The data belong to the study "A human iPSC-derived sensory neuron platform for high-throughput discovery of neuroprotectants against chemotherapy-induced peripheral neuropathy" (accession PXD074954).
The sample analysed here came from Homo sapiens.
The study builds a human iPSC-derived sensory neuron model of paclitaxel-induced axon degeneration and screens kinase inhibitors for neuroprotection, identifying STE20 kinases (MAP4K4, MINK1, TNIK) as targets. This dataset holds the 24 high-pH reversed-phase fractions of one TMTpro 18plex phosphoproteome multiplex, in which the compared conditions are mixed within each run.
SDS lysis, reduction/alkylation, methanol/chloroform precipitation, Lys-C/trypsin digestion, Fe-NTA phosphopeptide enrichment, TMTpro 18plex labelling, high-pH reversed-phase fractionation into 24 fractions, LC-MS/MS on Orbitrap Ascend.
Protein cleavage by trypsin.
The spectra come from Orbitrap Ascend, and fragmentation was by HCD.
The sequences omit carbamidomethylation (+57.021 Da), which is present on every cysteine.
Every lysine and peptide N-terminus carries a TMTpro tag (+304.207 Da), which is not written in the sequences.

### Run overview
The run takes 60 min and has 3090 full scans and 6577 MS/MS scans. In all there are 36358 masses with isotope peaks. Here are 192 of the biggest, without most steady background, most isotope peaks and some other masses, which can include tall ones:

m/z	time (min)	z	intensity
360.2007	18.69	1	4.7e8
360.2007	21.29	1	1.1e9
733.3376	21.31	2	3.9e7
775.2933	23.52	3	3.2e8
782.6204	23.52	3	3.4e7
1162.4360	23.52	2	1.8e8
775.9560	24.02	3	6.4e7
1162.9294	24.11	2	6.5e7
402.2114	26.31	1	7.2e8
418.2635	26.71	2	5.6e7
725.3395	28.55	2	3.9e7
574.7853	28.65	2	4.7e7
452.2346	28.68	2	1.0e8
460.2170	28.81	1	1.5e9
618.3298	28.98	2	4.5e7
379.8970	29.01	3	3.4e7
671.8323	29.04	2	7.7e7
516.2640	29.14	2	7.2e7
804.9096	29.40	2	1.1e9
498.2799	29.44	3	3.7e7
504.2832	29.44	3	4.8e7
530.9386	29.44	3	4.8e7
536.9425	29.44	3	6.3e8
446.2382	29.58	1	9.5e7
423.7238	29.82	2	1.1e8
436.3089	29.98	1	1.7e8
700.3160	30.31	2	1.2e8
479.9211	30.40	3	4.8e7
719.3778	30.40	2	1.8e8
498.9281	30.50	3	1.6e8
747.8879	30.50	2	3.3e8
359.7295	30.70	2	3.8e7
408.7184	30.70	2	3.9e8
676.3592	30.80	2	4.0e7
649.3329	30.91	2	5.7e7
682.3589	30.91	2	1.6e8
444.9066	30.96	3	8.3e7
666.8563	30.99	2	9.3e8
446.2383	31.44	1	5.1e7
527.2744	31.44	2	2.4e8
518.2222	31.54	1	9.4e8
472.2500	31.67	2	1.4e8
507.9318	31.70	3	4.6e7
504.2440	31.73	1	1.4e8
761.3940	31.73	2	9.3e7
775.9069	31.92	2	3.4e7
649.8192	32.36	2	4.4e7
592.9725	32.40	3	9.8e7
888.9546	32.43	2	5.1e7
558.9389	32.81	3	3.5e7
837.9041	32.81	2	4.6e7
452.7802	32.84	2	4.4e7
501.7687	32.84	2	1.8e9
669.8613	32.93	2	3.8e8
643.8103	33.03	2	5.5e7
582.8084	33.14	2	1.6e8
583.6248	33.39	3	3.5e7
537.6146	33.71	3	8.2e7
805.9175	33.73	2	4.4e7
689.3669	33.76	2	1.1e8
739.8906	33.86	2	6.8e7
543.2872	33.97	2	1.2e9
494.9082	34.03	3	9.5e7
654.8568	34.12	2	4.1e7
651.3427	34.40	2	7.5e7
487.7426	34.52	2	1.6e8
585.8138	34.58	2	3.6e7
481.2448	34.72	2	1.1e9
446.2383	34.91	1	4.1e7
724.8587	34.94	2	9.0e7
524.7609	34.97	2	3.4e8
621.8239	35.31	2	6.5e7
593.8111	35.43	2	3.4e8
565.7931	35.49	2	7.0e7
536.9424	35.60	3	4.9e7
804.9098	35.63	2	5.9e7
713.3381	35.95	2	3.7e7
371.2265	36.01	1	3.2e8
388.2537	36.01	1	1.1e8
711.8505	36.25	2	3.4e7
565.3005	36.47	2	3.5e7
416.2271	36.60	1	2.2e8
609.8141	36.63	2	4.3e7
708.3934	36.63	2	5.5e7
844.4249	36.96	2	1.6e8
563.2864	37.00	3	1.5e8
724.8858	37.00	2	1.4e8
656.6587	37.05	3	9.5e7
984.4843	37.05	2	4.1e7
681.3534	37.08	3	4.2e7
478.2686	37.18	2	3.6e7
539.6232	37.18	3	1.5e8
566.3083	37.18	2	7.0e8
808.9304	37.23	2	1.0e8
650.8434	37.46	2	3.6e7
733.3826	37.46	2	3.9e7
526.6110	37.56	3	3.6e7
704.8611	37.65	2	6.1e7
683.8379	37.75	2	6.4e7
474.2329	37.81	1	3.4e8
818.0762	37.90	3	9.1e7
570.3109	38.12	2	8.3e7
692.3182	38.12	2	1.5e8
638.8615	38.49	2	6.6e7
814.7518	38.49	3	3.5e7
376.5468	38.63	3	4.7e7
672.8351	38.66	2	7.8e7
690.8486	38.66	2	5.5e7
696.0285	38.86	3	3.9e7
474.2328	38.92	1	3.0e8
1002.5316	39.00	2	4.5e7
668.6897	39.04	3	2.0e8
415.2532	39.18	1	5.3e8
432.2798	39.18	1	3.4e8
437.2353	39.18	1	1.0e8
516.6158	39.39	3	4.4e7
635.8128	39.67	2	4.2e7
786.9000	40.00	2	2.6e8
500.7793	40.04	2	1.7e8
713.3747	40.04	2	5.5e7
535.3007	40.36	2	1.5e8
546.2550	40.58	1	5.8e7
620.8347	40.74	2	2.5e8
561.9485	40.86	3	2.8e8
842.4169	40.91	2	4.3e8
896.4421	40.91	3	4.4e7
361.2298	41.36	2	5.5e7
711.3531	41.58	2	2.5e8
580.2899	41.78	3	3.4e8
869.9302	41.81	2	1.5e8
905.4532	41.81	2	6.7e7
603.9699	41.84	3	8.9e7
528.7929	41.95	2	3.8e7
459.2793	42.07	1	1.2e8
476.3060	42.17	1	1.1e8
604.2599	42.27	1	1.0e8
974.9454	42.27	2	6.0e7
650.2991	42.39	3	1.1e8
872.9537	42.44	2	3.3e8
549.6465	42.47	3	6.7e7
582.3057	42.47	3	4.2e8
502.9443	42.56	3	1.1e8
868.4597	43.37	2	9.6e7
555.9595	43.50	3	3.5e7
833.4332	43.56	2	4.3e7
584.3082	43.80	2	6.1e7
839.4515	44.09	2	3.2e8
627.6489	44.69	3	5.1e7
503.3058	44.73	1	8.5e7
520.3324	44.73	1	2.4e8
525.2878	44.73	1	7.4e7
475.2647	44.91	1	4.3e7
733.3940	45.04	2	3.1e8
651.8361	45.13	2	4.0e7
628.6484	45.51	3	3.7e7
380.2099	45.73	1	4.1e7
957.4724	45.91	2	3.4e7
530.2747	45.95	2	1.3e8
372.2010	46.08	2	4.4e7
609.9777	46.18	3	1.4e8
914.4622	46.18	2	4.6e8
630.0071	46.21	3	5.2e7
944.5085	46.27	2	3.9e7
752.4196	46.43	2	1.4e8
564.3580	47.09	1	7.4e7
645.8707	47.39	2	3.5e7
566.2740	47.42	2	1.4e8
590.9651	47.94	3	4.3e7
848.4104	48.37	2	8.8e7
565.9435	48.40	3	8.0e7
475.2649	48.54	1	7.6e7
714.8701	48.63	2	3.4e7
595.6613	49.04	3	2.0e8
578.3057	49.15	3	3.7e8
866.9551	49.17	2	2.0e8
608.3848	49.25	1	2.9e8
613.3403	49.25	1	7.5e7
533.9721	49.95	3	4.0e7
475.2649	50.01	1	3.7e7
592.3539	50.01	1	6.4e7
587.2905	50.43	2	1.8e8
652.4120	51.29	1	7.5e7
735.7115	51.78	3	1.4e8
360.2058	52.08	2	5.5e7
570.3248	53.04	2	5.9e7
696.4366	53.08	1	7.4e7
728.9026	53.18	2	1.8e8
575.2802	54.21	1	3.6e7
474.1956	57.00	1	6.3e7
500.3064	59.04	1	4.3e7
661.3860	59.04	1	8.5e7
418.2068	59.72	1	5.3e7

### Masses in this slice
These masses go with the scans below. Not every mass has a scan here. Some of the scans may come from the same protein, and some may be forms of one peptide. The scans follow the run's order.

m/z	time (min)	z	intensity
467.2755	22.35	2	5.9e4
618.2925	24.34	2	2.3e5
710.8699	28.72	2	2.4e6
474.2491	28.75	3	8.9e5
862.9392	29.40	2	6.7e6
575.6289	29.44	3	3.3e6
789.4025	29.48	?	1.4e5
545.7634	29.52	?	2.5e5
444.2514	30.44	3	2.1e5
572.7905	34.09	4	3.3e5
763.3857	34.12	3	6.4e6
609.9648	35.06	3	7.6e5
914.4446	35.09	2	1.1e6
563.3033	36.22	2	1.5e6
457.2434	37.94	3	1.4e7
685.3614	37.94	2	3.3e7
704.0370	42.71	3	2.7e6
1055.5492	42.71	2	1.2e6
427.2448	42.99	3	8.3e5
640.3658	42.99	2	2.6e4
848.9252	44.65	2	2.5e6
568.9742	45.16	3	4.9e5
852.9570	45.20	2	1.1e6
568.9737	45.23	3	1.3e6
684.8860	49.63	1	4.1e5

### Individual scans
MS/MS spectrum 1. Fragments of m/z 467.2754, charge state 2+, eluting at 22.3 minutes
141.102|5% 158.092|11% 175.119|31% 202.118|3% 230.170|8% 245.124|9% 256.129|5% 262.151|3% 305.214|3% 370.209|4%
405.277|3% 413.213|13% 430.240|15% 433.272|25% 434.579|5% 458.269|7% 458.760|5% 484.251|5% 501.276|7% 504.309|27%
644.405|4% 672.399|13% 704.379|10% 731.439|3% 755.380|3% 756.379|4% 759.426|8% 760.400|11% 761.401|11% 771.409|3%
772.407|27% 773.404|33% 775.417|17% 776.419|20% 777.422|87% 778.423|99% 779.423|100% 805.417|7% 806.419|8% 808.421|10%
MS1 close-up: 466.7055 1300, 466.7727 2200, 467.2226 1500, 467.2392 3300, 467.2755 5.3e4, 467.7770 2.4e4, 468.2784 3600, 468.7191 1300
Best match: AGAPASR
Posterior probability: 90%
Other contenders: none in contention
Source protein: Serine/threonine-protein kinase Nek5 (NEK5, Q6P3R8) (or a close relative)
Annotation:
* 158.092 = y1-NH3
* 175.119 = y1
* 245.124 = y2-NH3
* 256.129 = internal-PAS
* 262.151 = y2
* 305.214 = tag ion
* 405.277 = a2
* 413.213 = y4-NH3
* 430.240 = y4
* 433.272 = b2
* 458.269 = prec-H2O^2+
* 458.760 = prec-NH3^2+
* 484.251 = y5-NH3
* 501.276 = y5
* 504.309 = b3
* 644.405 = a5
* 672.399 = b5
* 731.439 = a6
* 759.426 = b6

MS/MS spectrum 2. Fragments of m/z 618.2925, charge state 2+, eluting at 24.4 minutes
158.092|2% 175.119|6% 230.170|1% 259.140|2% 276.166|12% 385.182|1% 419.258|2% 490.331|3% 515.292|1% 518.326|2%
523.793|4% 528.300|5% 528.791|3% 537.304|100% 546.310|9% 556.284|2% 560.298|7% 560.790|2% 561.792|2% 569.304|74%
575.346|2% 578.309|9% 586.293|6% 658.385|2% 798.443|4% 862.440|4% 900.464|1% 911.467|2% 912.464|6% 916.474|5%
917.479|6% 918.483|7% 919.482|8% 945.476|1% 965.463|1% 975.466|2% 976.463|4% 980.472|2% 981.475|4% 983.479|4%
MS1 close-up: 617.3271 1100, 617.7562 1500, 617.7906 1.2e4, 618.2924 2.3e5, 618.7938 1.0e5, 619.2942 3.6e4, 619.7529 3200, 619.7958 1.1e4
Best match: NVGM[Oxidation]GT[Phospho]TR
Posterior probability: 99%
Other contenders: none in contention
Source protein: CLIP-associating protein 1 (CLASP1, Q7Z460)
Annotation:
* 158.092 = y1-NH3
* 175.119 = y1
* 259.140 = y2-NH3
* 276.166 = y2
* 419.258 = b1
* 490.331 = a2
* 518.326 = b2
* 569.304 = prec-H3PO4^2+
* 575.346 = b3
* 586.293 = prec-CH4SO^2+
* 658.385 = b4-CH4SO
* 862.440 = b6-H3PO4

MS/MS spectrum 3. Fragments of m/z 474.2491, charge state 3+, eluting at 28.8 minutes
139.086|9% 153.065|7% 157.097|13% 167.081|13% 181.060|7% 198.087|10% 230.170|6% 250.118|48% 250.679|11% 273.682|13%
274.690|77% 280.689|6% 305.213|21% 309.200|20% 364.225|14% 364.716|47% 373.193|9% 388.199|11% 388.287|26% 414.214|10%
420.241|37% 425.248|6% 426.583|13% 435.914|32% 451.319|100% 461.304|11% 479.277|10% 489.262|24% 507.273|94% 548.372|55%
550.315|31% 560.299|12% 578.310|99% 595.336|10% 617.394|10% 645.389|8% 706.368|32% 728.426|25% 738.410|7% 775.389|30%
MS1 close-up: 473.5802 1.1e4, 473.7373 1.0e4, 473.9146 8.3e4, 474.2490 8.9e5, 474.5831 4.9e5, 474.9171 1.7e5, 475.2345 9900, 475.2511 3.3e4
Best match: DSAQS[Phospho]PK
Posterior probability: 99%
Other contenders: none in contention
Source protein: Rab11 family-interacting protein 5 (RAB11FIP5, Q9BXF6)
Annotation:
* 274.690 = y2^2+
* 305.213 = tag ion
* 309.200 = y3-H3PO4^2+
* 420.241 = b1
* 451.319 = y1
* 479.277 = a2
* 489.262 = b2-H2O
* 507.273 = b2
* 548.372 = y2
* 550.315 = a3
* 560.299 = b3-H2O
* 578.310 = b3
* 617.394 = y3-H3PO4
* 706.368 = b4
* 775.389 = b5-H3PO4

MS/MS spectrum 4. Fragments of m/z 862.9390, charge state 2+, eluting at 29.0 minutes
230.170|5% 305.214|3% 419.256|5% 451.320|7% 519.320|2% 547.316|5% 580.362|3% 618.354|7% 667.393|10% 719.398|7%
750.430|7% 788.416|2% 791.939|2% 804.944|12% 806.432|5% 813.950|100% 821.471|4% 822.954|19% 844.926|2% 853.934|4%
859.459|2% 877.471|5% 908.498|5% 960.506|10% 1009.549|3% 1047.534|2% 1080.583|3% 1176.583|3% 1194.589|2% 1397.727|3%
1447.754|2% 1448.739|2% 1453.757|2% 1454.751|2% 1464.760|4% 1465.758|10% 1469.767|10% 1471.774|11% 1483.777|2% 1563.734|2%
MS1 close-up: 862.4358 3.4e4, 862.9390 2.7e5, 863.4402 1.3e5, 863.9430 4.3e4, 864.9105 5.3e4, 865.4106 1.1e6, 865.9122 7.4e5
Best match: NQATSAT[Phospho]SEK
Posterior probability: 98%
Other contenders: none in contention
Source protein: Centrosomal protein of 170 kDa (CEP170, Q5SW79)
Annotation:
* 305.214 = tag ion
* 419.256 = b1
* 451.320 = y1
* 519.320 = a2
* 547.316 = b2
* 580.362 = y2
* 618.354 = b3
* 667.393 = y3
* 719.398 = b4
* 750.430 = y4-H3PO4
* 788.416 = b5-H2O
* 806.432 = b5
* 813.950 = prec-H3PO4^2+
* 821.471 = y5-H3PO4
* 853.934 = prec-H2O^2+
* 859.459 = b6-H2O
* 877.471 = b6
* 908.498 = y6-H3PO4
* 960.506 = b7-H3PO4
* 1009.549 = y7-H3PO4
* 1047.534 = b8-H3PO4
* 1080.583 = y8-H3PO4
* 1176.583 = b9-H3PO4

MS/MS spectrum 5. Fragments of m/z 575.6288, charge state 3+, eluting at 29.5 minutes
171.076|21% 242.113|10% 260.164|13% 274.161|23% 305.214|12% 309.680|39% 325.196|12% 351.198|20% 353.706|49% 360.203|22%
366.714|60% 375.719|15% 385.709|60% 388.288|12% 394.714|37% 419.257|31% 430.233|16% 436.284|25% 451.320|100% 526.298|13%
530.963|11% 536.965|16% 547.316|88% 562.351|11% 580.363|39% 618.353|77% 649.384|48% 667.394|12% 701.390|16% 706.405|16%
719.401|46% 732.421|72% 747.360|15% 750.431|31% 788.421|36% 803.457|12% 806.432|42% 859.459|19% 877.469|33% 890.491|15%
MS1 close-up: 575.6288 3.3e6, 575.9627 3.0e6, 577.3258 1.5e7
Same neutral mass as scan 4, in a different charge state. A modification may sit on another residue here, which would move the fragments between the two sites. The peaks in common include that scan's b1, b2, b3, b4, b5, b6, y1 and y2.
Best match: NQATSATS[Phospho]EK
Posterior probability: 95%
Other contenders: none in contention
Source protein: Centrosomal protein of 170 kDa (CEP170, Q5SW79)
Annotation:
* 305.214 = tag ion
* 325.196 = y3-H3PO4^2+
* 375.719 = y4-H3PO4^2+
* 419.257 = b1
* 451.320 = y1
* 547.316 = b2
* 562.351 = y2-H2O
* 580.363 = y2
* 618.353 = b3
* 649.384 = y3-H3PO4
* 701.390 = b4-H2O
* 719.401 = b4
* 747.360 = y3
* 750.431 = y4-H3PO4
* 788.421 = b5-H2O
* 806.432 = b5
* 859.459 = b6-H2O
* 877.469 = b6

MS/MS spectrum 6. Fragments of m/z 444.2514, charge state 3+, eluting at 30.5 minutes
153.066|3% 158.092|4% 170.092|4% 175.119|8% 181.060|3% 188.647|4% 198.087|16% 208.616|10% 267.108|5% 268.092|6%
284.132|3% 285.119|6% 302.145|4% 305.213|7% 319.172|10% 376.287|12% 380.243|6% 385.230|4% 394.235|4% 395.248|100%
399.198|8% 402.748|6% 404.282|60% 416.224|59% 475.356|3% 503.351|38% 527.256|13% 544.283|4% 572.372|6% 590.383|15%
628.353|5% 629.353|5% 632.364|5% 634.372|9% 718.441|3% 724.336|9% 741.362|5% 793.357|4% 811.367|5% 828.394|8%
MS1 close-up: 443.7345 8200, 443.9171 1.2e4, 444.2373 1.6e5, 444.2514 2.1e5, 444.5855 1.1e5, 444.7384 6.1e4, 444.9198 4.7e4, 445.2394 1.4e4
Best match: VVSQS[Dehydrated]QPGSR
Posterior probability: 90%
Other contenders: none in contention
Source protein: a variant or close relative of CLIP-associating protein 1 (CLASP1, Q7Z460)
Annotation:
* 158.092 = y1-NH3
* 170.092 = internal-QS[Dehydrated]-CO
* 175.119 = y1
* 198.087 = internal-QS[Dehydrated]
* 208.616 = y4^2+
* 267.108 = internal-SQS[Dehydrated]-H2O
* 285.119 = internal-SQS[Dehydrated]
* 302.145 = y3-NH3
* 305.213 = tag ion
* 319.172 = y3
* 376.287 = a1
* 399.198 = y4-NH3
* 404.282 = b1
* 416.224 = y4
* 475.356 = a2
* 503.351 = b2
* 527.256 = y5-NH3
* 544.283 = y5
* 572.372 = b3-H2O
* 590.383 = b3
* 718.441 = b4
* 724.336 = y7-NH3
* 741.362 = y7
* 811.367 = y8-NH3
* 828.394 = y8

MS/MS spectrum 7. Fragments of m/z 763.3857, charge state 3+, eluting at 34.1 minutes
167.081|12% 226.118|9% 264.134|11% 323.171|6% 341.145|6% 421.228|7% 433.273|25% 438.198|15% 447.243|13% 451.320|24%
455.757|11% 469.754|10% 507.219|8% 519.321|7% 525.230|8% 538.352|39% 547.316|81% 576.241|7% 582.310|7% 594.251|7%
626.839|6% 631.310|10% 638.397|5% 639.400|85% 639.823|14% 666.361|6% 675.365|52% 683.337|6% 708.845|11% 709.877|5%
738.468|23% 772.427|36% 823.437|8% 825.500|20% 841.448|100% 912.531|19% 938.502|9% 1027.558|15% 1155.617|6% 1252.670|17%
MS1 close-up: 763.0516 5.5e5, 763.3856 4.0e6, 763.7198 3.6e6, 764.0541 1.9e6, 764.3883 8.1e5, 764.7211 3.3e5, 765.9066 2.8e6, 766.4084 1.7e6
Best match: QNPQS[Phospho]PPQDSSVTSK
Posterior probability: 99%
Other contenders: none in contention
Source protein: Protein deacetylase HDAC6 (HDAC6, Q9UBN7)
Annotation:
* 226.118 = internal-PQ
* 323.171 = internal-PPQ
* 341.145 = internal-PQD
* 433.273 = b1
* 438.198 = internal-PPQD
* 451.320 = y1
* 519.321 = a2
* 525.230 = internal-PPQDS
* 538.352 = y2
* 547.316 = b2
* 626.839 = y9^2+
* 639.400 = y3
* 666.361 = y10-H2O^2+
* 675.365 = y10^2+
* 709.877 = y11-H3PO4^2+
* 738.468 = y4
* 772.427 = b4
* 825.500 = y5
* 841.448 = b5-H3PO4
* 912.531 = y6
* 938.502 = b6-H3PO4
* 1027.558 = y7
* 1155.617 = y8
* 1252.670 = y9

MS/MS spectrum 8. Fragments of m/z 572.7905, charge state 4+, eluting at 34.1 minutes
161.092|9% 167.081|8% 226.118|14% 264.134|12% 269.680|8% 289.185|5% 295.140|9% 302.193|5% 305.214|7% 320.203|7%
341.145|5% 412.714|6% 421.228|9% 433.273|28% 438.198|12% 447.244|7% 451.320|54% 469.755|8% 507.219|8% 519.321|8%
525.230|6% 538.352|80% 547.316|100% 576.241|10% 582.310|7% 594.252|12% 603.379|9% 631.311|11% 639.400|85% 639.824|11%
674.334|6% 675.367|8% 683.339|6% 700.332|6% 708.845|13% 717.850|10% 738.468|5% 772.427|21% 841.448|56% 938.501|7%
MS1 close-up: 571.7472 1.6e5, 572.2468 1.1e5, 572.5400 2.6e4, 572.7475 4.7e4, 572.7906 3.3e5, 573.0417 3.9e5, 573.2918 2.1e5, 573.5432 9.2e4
The same neutral mass as scan 7, in a different charge state and at about the same time. The peaks in common include scan 7's b1, b2, b4, y1, y2, y3, y4 and y10^2+.
Best match: QNPQS[Phospho]PPQDSSVTSK
Posterior probability: 99%
Other contenders: none in contention
Source protein: Protein deacetylase HDAC6 (HDAC6, Q9UBN7)
Annotation:
* 226.118 = internal-PQ
* 269.680 = y2^2+
* 305.214 = tag ion
* 320.203 = y3^2+
* 341.145 = internal-PQD
* 433.273 = b1
* 438.198 = internal-PPQD
* 451.320 = y1
* 519.321 = a2
* 525.230 = internal-PPQDS
* 538.352 = y2
* 547.316 = b2
* 639.400 = y3
* 675.367 = y10^2+
* 738.468 = y4
* 772.427 = b4
* 841.448 = b5-H3PO4
* 938.501 = b6-H3PO4

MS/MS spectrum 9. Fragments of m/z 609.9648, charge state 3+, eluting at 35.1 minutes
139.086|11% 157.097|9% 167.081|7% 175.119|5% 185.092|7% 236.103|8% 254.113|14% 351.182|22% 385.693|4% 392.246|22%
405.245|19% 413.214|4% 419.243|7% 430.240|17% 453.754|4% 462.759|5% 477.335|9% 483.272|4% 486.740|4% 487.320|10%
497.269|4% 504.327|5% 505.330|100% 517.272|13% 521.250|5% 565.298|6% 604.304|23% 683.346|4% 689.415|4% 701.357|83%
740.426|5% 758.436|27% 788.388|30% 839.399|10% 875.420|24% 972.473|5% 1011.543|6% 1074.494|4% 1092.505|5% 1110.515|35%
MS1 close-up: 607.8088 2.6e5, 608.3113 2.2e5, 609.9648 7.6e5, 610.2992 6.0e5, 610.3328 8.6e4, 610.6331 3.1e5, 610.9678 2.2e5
Best match: SLPSS[Phospho]PSSPSSPASR
Posterior probability: 99%
Other contenders: none in contention
Source protein: Synphilin-1 (SNCAIP, Q9Y6H5)
Annotation:
* 157.097 = internal-PS-CO
* 167.081 = internal-PS-H2O
* 175.119 = y1
* 185.092 = internal-PS
* 351.182 = y7^2+
* 385.693 = y8-H2O^2+
* 392.246 = b1
* 413.214 = y4-NH3
* 430.240 = y4
* 477.335 = a2
* 486.740 = y10^2+
* 487.320 = b2-H2O
* 505.330 = b2
* 517.272 = y5
* 521.250 = y11-H3PO4^2+
* 604.304 = y6
* 683.346 = y7-H2O
* 689.415 = b4
* 701.357 = y7
* 758.436 = b5-H3PO4
* 788.388 = y8
* 875.420 = y9
* 972.473 = y10

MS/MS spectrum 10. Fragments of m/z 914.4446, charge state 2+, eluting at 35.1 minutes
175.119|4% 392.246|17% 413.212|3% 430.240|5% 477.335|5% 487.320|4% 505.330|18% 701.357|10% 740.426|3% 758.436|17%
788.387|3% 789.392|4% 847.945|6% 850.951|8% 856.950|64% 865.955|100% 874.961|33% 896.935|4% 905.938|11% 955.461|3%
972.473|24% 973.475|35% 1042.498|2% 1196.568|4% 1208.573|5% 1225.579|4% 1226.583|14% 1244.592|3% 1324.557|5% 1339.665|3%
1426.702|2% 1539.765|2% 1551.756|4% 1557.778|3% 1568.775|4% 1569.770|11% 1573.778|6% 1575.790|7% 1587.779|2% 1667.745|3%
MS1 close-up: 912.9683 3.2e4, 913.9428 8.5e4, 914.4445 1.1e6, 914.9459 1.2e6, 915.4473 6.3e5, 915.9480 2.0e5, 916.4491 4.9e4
The same neutral mass as scan 9, in a different charge state and at about the same time. Shared peaks include that scan's b1, b2, y1, y4, y7, y8 and y10.
Best match: SLPSS[Phospho]PSSPSSPASR
Posterior probability: 80%
Other contenders: SLPS[Phospho]SPSSPSSPASR (15%)
Too few site-determining ions to place the modification firmly.
Source protein: Synphilin-1 (SNCAIP, Q9Y6H5)
Annotation (top candidate):
* 175.119 = y1
* 392.246 = b1
* 413.212 = y4-NH3
* 430.240 = y4
* 477.335 = a2
* 487.320 = b2-H2O
* 505.330 = b2
* 701.357 = y7
* 758.436 = b5-H3PO4
* 788.387 = y8
* 905.938 = prec-NH3^2+
* 972.473 = y10
* 1225.579 = y13-H3PO4

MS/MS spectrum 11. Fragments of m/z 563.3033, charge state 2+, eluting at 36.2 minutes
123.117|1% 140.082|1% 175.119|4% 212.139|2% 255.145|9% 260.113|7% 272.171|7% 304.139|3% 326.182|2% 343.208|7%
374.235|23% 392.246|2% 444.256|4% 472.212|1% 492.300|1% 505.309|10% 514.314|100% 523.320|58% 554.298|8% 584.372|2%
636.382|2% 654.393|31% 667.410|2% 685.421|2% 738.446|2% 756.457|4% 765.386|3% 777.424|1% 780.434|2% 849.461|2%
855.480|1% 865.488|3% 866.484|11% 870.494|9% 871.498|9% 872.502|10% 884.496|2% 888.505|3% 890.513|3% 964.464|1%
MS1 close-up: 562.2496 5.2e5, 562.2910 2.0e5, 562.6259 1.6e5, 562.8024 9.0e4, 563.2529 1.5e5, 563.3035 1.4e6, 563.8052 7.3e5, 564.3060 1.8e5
Best match: S[Phospho]PLTAPR
Posterior probability: 99%
Other contenders: none in contention
Source protein: Protein FAM181B (FAM181B, A6NEQ2)
Annotation:
* 175.119 = y1
* 255.145 = y2-NH3
* 272.171 = y2
* 326.182 = y3-NH3
* 343.208 = y3
* 444.256 = y4
* 472.212 = b1
* 514.314 = prec-H3PO4^2+
* 554.298 = prec-H2O^2+
* 584.372 = b3-H3PO4
* 636.382 = y6-H2O
* 654.393 = y6
* 685.421 = b4-H3PO4
* 756.457 = b5-H3PO4
* 765.386 = b4-H2O

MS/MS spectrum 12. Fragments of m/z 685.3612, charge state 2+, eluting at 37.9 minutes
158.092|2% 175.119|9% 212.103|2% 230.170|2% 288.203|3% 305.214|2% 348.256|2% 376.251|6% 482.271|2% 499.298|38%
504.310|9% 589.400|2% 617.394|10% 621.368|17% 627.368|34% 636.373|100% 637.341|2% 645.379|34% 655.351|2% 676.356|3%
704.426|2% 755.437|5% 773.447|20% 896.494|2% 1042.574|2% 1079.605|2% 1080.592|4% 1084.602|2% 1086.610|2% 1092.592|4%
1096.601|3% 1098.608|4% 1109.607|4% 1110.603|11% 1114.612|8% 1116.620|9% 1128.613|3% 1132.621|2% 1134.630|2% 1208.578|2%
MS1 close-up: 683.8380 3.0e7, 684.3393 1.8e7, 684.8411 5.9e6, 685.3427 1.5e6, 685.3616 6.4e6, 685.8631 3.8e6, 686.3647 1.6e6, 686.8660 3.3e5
Best match: AQISS[Phospho]PNLR
Posterior probability: 99%
Other contenders: none in contention
Source protein: SH3 and PX domain-containing protein 2A (SH3PXD2A, Q5TCZ1)
Annotation:
* 158.092 = y1-NH3
* 175.119 = y1
* 212.103 = internal-PN
* 288.203 = y2
* 305.214 = tag ion
* 348.256 = a1
* 376.251 = b1
* 482.271 = y4-NH3
* 499.298 = y4
* 504.310 = b2
* 589.400 = a3
* 617.394 = b3
* 636.373 = prec-H3PO4^2+
* 655.351 = y6-H3PO4
* 676.356 = prec-H2O^2+
* 704.426 = b4
* 773.447 = b5-H3PO4
* 896.494 = y8-H3PO4

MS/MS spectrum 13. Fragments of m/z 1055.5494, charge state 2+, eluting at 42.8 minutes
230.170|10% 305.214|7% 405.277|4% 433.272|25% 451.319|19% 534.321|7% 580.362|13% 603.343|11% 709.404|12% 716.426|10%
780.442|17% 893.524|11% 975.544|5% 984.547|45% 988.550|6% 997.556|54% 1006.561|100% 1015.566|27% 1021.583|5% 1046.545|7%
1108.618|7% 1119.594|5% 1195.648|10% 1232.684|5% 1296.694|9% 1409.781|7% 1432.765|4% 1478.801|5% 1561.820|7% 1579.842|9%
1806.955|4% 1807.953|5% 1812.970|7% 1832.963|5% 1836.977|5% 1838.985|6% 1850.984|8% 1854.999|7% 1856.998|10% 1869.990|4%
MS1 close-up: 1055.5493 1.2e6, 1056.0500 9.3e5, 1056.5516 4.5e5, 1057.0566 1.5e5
Best match: QTS[Phospho]LTSSQLAEEK
Posterior probability: 98%
Other contenders: none in contention
Source protein: Angiomotin-like protein 1 (AMOTL1, Q8IY63)
Annotation:
* 305.214 = tag ion
* 405.277 = a1
* 433.272 = b1
* 451.319 = y1
* 534.321 = b2
* 580.362 = y2
* 603.343 = b3-H3PO4
* 709.404 = y3
* 716.426 = b4-H3PO4
* 780.442 = y4
* 893.524 = y5
* 1006.561 = prec-H3PO4^2+
* 1021.583 = y6
* 1046.545 = prec-H2O^2+
* 1108.618 = y7
* 1119.594 = b8-H3PO4
* 1195.648 = y8
* 1232.684 = b9-H3PO4
* 1296.694 = y9
* 1409.781 = y10
* 1432.765 = b11-H3PO4
* 1478.801 = y11-H3PO4
* 1579.842 = y12-H3PO4

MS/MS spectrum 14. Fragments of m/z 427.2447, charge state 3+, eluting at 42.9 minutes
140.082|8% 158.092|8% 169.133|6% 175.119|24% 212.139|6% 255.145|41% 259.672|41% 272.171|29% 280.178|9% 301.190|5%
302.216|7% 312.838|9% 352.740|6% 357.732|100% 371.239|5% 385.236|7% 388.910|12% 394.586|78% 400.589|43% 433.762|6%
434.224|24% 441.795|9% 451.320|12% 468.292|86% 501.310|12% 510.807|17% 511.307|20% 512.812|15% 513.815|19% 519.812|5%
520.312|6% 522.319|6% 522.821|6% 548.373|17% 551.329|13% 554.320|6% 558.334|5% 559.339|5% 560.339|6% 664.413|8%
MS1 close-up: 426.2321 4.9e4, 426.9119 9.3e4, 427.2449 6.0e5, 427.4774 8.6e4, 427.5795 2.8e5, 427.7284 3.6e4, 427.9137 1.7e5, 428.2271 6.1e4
Best match: GRIT[Phospho]PVPR
Posterior probability: 99%
Other contenders: none in contention
Source protein: KAT8 regulatory NSL complex subunit 2 (KANSL2, Q9H9L4)
Annotation:
* 158.092 = y1-NH3
* 175.119 = y1
* 255.145 = y2-NH3
* 259.672 = b2^2+
* 272.171 = y2
* 357.732 = b4-H3PO4^2+
* 371.239 = y3
* 394.586 = prec-H3PO4^3+
* 468.292 = y4
* 501.310 = b2-NH3
* 551.329 = y5-H3PO4
* 664.413 = y6-H3PO4

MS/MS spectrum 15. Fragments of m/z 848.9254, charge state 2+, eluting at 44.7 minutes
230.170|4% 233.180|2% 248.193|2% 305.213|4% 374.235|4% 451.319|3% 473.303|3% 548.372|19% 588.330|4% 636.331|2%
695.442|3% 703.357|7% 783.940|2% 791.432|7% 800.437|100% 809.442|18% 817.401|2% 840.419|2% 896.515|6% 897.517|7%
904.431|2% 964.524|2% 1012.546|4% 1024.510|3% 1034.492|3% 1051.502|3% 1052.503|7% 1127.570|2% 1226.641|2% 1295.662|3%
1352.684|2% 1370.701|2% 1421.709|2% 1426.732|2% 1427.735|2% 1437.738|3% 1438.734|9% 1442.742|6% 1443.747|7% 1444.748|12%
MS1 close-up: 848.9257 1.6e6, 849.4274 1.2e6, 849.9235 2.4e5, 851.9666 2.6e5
Best match: S[Phospho]VDDGGSFPK
Posterior probability: 99%
Other contenders: none in contention
Source protein: Muscarinic acetylcholine receptor M3 (CHRM3, P20309)
Annotation:
* 305.213 = tag ion
* 451.319 = y1
* 473.303 = b2-H3PO4
* 548.372 = y2
* 588.330 = b3-H3PO4
* 695.442 = y3
* 703.357 = b4-H3PO4
* 817.401 = b6-H3PO4
* 840.419 = prec-NH3^2+
* 896.515 = y6
* 897.517 = y6 iso1
* 904.431 = b7-H3PO4
* 1051.502 = b8-H3PO4

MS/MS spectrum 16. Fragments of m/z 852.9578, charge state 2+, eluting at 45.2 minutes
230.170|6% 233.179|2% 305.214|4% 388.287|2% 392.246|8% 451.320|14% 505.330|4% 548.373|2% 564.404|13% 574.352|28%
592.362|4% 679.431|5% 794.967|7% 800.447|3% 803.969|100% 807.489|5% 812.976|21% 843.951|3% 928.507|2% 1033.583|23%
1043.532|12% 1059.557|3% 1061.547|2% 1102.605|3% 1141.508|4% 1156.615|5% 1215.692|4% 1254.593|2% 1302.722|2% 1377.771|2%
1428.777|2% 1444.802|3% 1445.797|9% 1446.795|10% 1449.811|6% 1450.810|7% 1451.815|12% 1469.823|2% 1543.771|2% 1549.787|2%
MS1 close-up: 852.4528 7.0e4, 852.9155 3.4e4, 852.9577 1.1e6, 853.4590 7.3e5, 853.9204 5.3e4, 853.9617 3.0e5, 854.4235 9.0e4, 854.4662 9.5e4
Best match: SLS[Phospho]PEQDIK
Posterior probability: 99%
Other contenders: none in contention
Source protein: Acyl-coenzyme A thioesterase 9, mitochondrial (ACOT9, Q9Y305)
Annotation:
* 305.214 = tag ion
* 392.246 = b1
* 451.320 = y1
* 505.330 = b2
* 564.404 = y2
* 574.352 = b3-H3PO4
* 679.431 = y3
* 800.447 = b5-H3PO4
* 803.969 = prec-H3PO4^2+
* 807.489 = y4
* 843.951 = prec-H2O^2+
* 928.507 = b6-H3PO4
* 1033.583 = y6
* 1043.532 = b7-H3PO4
* 1102.605 = y7-H3PO4
* 1141.508 = b7
* 1156.615 = b8-H3PO4
* 1215.692 = y8-H3PO4
* 1254.593 = b8

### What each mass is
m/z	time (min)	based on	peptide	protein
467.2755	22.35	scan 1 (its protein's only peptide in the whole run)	AGAPASR	NEK5 (or a close relative) (rests on one peptide)
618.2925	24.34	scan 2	NVGM[Oxidation]GT[Phospho]TR	CLASP1
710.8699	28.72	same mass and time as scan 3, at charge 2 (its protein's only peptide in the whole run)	DSAQS[Phospho]PK	RAB11FIP5 (rests on one peptide)
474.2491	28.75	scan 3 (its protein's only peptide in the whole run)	DSAQS[Phospho]PK	RAB11FIP5 (rests on one peptide)
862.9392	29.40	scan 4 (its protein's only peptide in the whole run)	NQATSAT[Phospho]SEK	CEP170 (rests on one peptide)
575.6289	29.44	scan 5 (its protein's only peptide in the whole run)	NQATSATS[Phospho]EK	CEP170 (rests on one peptide)
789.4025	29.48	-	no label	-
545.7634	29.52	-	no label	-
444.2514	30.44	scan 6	VVSQS[Dehydrated]QPGSR	a variant or close relative of CLASP1
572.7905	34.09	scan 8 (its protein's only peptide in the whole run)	QNPQS[Phospho]PPQDSSVTSK	HDAC6 (rests on one peptide)
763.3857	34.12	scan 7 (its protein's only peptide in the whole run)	QNPQS[Phospho]PPQDSSVTSK	HDAC6 (rests on one peptide)
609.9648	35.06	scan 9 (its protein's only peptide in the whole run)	SLPSS[Phospho]PSSPSSPASR	SNCAIP (rests on one peptide)
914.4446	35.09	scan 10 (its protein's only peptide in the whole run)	SLPSS[Phospho]PSSPSSPASR (site uncertain)	SNCAIP (rests on one peptide)
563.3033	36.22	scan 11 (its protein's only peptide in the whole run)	S[Phospho]PLTAPR	FAM181B (rests on one peptide)
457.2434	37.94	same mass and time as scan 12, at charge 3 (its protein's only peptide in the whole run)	AQISS[Phospho]PNLR	SH3PXD2A (rests on one peptide)
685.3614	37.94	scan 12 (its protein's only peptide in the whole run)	AQISS[Phospho]PNLR	SH3PXD2A (rests on one peptide)
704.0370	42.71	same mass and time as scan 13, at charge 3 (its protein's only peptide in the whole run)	QTS[Phospho]LTSSQLAEEK	AMOTL1 (rests on one peptide)
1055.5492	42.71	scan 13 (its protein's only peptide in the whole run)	QTS[Phospho]LTSSQLAEEK	AMOTL1 (rests on one peptide)
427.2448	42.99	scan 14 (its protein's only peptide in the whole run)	GRIT[Phospho]PVPR	KANSL2 (rests on one peptide)
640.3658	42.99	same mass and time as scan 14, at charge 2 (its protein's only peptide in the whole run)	GRIT[Phospho]PVPR	KANSL2 (rests on one peptide)
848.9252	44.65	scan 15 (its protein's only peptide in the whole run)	S[Phospho]VDDGGSFPK	CHRM3 (rests on one peptide)
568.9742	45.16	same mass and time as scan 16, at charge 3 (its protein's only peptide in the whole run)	SLS[Phospho]PEQDIK	ACOT9 (rests on one peptide)
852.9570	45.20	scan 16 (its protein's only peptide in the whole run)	SLS[Phospho]PEQDIK	ACOT9 (rests on one peptide)
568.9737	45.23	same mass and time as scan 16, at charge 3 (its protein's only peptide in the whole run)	SLS[Phospho]PEQDIK	ACOT9 (rests on one peptide)
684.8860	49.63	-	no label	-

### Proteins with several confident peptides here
- Scans 2 and 6: 2 peptides of CLIP-associating protein 1 (CLASP1, Q7Z460) or of its close relatives.